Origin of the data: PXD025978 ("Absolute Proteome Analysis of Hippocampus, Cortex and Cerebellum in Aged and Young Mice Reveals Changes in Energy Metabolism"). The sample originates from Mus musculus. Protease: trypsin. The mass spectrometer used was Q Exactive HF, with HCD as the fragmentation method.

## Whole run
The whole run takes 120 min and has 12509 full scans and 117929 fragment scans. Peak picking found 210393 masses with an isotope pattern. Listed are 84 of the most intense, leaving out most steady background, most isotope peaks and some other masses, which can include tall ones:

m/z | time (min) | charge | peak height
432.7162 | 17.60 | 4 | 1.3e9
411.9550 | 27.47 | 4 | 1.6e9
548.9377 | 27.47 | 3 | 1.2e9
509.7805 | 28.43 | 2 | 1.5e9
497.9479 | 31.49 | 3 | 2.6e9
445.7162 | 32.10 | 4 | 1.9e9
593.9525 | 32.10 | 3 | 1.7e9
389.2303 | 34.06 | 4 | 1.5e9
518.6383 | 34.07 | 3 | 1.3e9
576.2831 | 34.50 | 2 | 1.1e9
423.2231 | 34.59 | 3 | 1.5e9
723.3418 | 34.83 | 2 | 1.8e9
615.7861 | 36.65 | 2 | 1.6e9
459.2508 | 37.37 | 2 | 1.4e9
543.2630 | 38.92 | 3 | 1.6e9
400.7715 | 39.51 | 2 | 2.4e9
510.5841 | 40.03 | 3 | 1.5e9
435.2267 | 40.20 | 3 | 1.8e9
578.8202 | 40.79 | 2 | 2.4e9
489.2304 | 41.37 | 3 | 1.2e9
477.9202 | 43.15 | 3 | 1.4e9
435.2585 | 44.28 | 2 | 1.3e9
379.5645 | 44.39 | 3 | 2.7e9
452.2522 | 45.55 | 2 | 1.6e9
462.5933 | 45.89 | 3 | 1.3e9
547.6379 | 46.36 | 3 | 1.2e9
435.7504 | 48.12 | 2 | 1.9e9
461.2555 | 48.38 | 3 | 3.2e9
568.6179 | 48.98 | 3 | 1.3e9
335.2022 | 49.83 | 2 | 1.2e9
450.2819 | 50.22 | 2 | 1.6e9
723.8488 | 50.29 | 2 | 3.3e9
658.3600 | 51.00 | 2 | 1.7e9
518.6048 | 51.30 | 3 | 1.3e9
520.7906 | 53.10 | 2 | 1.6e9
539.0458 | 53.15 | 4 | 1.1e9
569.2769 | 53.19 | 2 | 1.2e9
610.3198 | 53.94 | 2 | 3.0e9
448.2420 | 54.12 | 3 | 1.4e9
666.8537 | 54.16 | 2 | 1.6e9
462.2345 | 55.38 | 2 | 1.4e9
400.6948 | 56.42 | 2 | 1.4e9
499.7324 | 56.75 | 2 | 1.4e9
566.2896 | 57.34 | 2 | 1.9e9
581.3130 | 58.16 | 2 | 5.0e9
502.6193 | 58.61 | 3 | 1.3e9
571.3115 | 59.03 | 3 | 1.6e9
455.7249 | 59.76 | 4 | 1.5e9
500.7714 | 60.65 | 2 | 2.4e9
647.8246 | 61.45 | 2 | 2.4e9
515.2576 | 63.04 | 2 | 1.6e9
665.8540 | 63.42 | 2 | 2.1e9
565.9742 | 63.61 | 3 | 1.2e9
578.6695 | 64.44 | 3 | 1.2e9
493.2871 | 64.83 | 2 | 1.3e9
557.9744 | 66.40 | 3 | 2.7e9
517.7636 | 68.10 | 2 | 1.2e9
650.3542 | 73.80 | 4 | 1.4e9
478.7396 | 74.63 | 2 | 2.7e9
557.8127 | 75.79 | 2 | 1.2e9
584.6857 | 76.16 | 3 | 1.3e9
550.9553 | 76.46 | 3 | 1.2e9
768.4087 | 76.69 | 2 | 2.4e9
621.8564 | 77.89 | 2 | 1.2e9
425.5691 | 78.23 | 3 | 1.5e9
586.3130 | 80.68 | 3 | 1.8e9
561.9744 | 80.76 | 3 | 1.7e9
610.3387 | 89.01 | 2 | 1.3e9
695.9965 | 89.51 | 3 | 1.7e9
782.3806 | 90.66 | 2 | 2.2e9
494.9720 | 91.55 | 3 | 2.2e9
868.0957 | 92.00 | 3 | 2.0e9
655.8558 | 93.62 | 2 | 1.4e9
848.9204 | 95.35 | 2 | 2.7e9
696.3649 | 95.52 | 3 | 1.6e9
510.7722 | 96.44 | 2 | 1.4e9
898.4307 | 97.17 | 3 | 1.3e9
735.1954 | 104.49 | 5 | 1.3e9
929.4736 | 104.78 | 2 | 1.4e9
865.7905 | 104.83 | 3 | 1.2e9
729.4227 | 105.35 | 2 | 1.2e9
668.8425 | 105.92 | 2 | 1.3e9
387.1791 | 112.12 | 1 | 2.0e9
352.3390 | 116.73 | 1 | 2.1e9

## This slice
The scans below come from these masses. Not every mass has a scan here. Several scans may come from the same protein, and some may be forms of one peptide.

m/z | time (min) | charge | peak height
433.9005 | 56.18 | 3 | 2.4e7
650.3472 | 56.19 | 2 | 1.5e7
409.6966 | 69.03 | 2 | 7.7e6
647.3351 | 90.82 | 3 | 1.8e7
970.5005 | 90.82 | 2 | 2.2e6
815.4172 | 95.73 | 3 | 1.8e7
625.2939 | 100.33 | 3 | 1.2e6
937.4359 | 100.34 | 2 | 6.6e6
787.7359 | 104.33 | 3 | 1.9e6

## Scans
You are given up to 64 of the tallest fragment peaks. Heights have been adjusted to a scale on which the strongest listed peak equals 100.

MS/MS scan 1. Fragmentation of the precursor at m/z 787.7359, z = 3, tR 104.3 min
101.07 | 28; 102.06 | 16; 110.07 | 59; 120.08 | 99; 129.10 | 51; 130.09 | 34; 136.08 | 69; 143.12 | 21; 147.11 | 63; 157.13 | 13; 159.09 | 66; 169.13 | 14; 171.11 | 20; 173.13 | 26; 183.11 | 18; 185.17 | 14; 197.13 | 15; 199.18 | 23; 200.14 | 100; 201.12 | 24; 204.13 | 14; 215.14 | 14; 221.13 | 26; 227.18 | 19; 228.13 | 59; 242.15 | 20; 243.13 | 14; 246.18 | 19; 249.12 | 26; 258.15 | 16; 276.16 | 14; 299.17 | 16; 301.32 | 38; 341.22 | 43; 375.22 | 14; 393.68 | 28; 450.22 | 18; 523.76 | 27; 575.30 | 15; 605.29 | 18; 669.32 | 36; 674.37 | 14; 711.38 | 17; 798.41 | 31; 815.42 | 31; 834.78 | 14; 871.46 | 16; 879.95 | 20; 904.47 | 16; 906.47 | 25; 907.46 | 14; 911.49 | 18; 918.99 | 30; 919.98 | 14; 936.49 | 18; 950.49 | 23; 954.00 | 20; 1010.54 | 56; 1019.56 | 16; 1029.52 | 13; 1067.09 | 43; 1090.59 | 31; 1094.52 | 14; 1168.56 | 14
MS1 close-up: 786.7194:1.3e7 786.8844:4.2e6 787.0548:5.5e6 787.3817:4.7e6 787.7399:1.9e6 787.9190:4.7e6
Peak labels: 147.11 (y_1+); 711.38 (y_7+); 798.41 (y_8+); 911.49 (y_9+); 393.68 (b_6++); 450.22 (b_7++); 523.76 (b_8++); 605.29 (b_9++); 669.32 (b_10++); 129.10 (y_1-H2O+); 130.09 (y_1-NH3+); 258.15 (LSG internal); 101.07 (Q immonium); 102.06 (E immonium); 110.07 (H immonium); 120.08 (F immonium); 136.08 (Y immonium)
Sequences that fit:
  DERTFHIFYQLLSGAGEHLK (90%)
From: Myosin-10 (Myh10, Q61879)

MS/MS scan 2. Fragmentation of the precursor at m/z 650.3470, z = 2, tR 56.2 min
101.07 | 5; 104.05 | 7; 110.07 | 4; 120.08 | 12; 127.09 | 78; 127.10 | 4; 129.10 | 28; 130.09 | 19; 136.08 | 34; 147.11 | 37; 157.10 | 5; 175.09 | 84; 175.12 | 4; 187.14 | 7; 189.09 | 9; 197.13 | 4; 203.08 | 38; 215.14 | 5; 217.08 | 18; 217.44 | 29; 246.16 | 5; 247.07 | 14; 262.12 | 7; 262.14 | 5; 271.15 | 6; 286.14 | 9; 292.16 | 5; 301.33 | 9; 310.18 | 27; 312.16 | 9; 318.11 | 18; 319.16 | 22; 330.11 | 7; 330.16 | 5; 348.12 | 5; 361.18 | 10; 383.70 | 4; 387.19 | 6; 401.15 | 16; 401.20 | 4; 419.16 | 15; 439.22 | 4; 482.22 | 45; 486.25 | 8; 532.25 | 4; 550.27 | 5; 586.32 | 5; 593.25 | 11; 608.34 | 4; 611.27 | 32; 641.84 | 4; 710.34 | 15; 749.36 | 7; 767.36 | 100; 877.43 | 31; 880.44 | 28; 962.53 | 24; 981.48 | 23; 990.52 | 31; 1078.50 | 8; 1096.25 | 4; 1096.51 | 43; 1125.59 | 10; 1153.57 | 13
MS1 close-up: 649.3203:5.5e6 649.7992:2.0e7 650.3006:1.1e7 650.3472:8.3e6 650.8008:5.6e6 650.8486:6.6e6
Peak labels: 147.11 (y_1+); 310.18 (y_2+); 608.34 (y_5+); 749.36 (b_7+); 877.43 (b_8+); 439.22 (b_8++); 990.52 (b_9+); 1153.57 (b_10+); 129.10 (y_1-H2O+); 130.09 (y_1-NH3+); 292.16 (y_2-H2O+); 962.53 (a_9+); 641.84 (precursor-NH3++); 101.07 (Q immonium); 104.05 (M immonium); 120.08 (F immonium); 136.08 (Y immonium)
Sequences that fit:
  GMFRTVGQLYK (99%)
From: Myosin-10 (Myh10, Q61879) (or a close relative)
Probably co-isolated: AMDTLGVEYGDK [z=2] - 203.08 (b_2+); 318.11 (b_3+); 319.16 (y_3+); 419.16 (b_4+); 482.22 (y_4+); 611.27 (y_5+); 710.34 (y_6+); 767.36 (y_7+); 880.44 (y_8+); 981.48 (y_9+); 1096.51 (y_10+)

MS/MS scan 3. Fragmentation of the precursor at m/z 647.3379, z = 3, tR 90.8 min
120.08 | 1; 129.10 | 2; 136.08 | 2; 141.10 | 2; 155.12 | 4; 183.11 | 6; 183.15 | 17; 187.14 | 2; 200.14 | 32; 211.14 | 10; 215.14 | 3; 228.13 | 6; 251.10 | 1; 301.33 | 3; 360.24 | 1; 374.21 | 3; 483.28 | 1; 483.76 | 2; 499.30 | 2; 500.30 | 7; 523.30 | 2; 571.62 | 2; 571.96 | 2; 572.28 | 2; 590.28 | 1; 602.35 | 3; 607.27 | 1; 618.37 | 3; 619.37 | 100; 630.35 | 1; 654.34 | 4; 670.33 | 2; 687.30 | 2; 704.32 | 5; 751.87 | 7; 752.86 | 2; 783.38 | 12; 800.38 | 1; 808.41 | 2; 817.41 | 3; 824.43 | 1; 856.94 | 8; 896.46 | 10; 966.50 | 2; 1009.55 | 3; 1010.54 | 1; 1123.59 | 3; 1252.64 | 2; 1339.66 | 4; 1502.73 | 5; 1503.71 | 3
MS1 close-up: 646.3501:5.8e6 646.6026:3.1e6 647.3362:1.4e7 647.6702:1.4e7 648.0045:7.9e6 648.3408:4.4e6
Peak labels: 360.24 (y_3+); 523.30 (y_4+); 654.34 (y_5+); 783.38 (y_6+); 896.46 (y_7+); 1009.55 (y_8+); 1123.59 (y_9+); 1252.64 (y_10+); 1339.66 (y_11+); 670.33 (y_11++); 1502.73 (y_12+); 751.87 (y_12++); 808.41 (y_13++); 856.94 (y_14++); 571.62 (y_14+++); 228.13 (b_2+); 817.41 (b_7+); 129.10 (y_1-H2O+); 800.38 (b_7-NH3+); 200.14 (a_2+); 374.21 (PIY internal); 590.28 (PIYSE internal); 704.32 (PIYSEN internal); 136.08 (Y immonium); 571.96 (y_14+++ M+1)
Sequences that fit:
  NLPIYSENIIEMYRGK (99%)
From: Myosin-10 (Myh10, Q61879)

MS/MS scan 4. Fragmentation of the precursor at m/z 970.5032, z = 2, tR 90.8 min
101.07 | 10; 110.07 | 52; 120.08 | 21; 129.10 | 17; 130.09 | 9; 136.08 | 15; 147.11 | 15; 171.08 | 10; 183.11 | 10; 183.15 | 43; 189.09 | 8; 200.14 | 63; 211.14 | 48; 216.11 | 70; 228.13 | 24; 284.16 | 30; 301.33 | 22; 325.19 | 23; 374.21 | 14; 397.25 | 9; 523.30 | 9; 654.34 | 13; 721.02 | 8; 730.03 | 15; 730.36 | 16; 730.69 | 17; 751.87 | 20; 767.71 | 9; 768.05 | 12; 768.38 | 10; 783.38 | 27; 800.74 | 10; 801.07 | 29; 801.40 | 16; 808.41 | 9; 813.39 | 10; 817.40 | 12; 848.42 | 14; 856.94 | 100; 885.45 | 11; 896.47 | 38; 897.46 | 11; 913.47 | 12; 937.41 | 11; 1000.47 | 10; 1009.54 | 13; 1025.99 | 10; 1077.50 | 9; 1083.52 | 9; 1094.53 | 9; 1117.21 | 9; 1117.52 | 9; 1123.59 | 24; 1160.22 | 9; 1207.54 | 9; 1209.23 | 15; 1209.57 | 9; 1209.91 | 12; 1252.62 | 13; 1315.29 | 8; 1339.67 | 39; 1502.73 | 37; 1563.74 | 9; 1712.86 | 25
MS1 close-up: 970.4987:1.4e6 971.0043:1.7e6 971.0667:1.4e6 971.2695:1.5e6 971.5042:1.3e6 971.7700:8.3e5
The same neutral mass as scan 3, in a different charge state and at about the same time. The peaks in common include scan 3's y_8+, y_9+, y_10+, y_11+, y_12+, y_12++, y_13++ and y_14++.
Peak labels: 147.11 (y_1+); 523.30 (y_4+); 654.34 (y_5+); 783.38 (y_6+); 896.47 (y_7+); 1009.54 (y_8+); 1123.59 (y_9+); 1252.62 (y_10+); 1339.67 (y_11+); 1502.73 (y_12+); 751.87 (y_12++); 808.41 (y_13++); 1712.86 (y_14+); 856.94 (y_14++); 913.47 (y_15++); 228.13 (b_2+); 325.19 (b_3+); 817.40 (b_7+); 897.46 (b_15++); 129.10 (y_1-H2O+); 130.09 (y_1-NH3+); 848.42 (y_14-NH3++); 1563.74 (b_13-NH3+); 200.14 (a_2+); 183.15 (LP-CO internal); 211.14 (LP internal); 374.21 (PIY internal); 136.08 (Y immonium)
Sequences that fit:
  NLPIYSENIIEMYRGK (99%)
From: Myosin-10 (Myh10, Q61879)

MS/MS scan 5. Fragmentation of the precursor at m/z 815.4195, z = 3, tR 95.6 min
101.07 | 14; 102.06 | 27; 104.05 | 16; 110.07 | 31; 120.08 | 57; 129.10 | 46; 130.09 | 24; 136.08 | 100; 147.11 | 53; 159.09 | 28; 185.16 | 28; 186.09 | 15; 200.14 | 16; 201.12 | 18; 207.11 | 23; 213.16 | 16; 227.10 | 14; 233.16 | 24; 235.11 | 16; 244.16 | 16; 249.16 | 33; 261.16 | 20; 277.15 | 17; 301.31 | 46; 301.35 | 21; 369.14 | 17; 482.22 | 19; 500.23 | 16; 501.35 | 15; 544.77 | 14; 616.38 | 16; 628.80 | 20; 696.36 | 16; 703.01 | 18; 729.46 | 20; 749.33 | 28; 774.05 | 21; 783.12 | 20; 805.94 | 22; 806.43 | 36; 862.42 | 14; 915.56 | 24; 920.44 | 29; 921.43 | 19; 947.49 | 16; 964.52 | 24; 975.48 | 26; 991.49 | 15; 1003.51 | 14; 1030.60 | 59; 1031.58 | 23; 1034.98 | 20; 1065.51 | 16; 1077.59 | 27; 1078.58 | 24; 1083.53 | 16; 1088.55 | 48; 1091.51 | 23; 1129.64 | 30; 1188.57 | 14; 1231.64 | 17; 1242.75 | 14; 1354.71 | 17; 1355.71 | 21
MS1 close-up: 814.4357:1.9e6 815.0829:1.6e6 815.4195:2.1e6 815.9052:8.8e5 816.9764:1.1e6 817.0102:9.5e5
Peak labels: 147.11 (y_1+); 920.44 (y_8+); 991.49 (y_9+); 1088.55 (y_10+); 544.77 (y_10++); 277.15 (b_2+); 964.52 (b_8+); 1077.59 (b_9+); 1354.71 (b_11+); 129.10 (y_1-H2O+); 130.09 (y_1-NH3+); 200.14 (y_2-H2O+); 201.12 (y_2-NH3+); 947.49 (b_8-NH3+); 249.16 (a_2+); 101.07 (Q immonium); 120.08 (F immonium); 136.08 (Y immonium); 159.09 (W immonium); 1355.71 (b_11+ M+1)
Sequences that fit:
  YLFVDRAVIYNPATQADWTAK picked at isotope +2 (85%)
  YLFVDRAVIYN[Deamidated]PATQADWTAK picked at isotope +1 (5%)
A deamidated peptide is hard to tell from a heavier isotope of the unmodified one.
From: Myosin-10 (Myh10, Q61879)

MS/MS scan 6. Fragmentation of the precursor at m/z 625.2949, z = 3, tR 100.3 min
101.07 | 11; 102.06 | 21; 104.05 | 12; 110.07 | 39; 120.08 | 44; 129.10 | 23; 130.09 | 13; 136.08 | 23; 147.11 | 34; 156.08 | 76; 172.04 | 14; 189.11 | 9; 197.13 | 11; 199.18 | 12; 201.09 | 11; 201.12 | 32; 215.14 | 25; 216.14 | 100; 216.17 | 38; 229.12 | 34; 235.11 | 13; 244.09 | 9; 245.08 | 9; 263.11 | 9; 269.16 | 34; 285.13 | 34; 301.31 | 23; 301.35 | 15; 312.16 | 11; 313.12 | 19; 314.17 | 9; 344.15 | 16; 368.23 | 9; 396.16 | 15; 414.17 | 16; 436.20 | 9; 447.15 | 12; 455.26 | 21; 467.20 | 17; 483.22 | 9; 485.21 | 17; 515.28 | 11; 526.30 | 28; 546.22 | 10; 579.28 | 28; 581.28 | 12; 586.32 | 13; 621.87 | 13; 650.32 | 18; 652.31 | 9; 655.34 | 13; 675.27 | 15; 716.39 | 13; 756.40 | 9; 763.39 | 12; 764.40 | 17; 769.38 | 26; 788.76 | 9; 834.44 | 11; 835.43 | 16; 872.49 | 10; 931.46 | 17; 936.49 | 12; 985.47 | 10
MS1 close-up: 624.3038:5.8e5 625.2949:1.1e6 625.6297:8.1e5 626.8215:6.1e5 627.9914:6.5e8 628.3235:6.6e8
Peak labels: 156.08 (y_1+); 269.16 (y_2+); 368.23 (y_3+); 455.26 (y_4+); 526.30 (y_5+); 655.34 (y_6+); 769.38 (y_7+); 985.47 (y_9+); 229.12 (b_2+); 344.15 (b_3+); 546.22 (b_5+); 675.27 (b_6+); 201.12 (a_2+); 314.17 (AEL internal); 447.15 (EDMA internal); 102.06 (E immonium); 104.05 (M immonium); 110.07 (H immonium)
Sequences that fit:
  VEDMAELTCLNEASVLH (99%)
From: Myosin-10 (Myh10, Q61879) (or a close relative)

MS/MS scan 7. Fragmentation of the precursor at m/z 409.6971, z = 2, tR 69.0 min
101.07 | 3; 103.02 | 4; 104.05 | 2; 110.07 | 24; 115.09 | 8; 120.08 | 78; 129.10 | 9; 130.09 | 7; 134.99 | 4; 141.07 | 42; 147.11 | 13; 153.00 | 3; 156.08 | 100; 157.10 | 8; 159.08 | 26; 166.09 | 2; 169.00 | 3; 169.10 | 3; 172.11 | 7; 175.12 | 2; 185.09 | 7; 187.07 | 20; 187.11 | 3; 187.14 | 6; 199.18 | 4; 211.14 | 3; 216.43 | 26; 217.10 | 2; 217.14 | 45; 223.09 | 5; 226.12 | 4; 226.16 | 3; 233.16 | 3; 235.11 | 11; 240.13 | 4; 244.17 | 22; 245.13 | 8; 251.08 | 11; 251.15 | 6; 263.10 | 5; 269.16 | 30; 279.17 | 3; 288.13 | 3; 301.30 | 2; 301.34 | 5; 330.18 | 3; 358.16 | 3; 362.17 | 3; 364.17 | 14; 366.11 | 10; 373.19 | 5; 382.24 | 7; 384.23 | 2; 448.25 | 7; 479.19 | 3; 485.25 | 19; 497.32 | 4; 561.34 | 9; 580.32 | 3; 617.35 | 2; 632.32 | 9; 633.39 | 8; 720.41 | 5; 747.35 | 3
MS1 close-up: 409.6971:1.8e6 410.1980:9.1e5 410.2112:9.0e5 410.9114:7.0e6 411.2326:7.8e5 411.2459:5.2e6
Peak labels: 156.08 (y_1+); 269.16 (y_2+); 382.24 (y_3+); 485.25 (y_4+); 632.32 (y_5+); 747.35 (y_6+); 187.07 (b_2+); 251.15 (y_2-H2O+); 159.08 (a_2+); 217.10 (CI internal); 223.09 (FC-CO internal); 235.11 (DF-CO internal); 251.08 (FC internal); 263.10 (DF internal); 364.17 (FCI internal); 366.11 (DFC internal); 479.19 (DFCI internal); 110.07 (H immonium); 120.08 (F immonium)
Sequences that fit:
  ADFCIIH (99%)
From: Myosin-10 (Myh10, Q61879) (or a close relative)

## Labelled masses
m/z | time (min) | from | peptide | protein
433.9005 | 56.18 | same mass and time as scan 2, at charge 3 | GMFRTVGQLYK | Myh10 (or a close relative)
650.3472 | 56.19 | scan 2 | GMFRTVGQLYK | Myh10 (or a close relative)
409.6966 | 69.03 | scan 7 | ADFCIIH | Myh10 (or a close relative)
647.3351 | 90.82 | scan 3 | NLPIYSENIIEMYRGK | Myh10
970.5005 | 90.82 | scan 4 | NLPIYSENIIEMYRGK | Myh10
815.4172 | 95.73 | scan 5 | YLFVDRAVIYNPATQADWTAK picked at isotope +2 | Myh10
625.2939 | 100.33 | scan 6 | VEDMAELTCLNEASVLH | Myh10 (or a close relative)
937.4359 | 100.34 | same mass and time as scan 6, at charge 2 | VEDMAELTCLNEASVLH | Myh10 (or a close relative)
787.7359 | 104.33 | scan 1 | DERTFHIFYQLLSGAGEHLK | Myh10

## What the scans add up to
- Scans 1, 2, 3, 4, 5, 6 and 7: 6 peptides of Myosin-10 (Myh10, Q61879). These scans cover residues 13-33, 87-103, 130-145, 277-296, 573-579 and 648-658 of its 1976 residues. 3 of the peptides could also come from a close relative.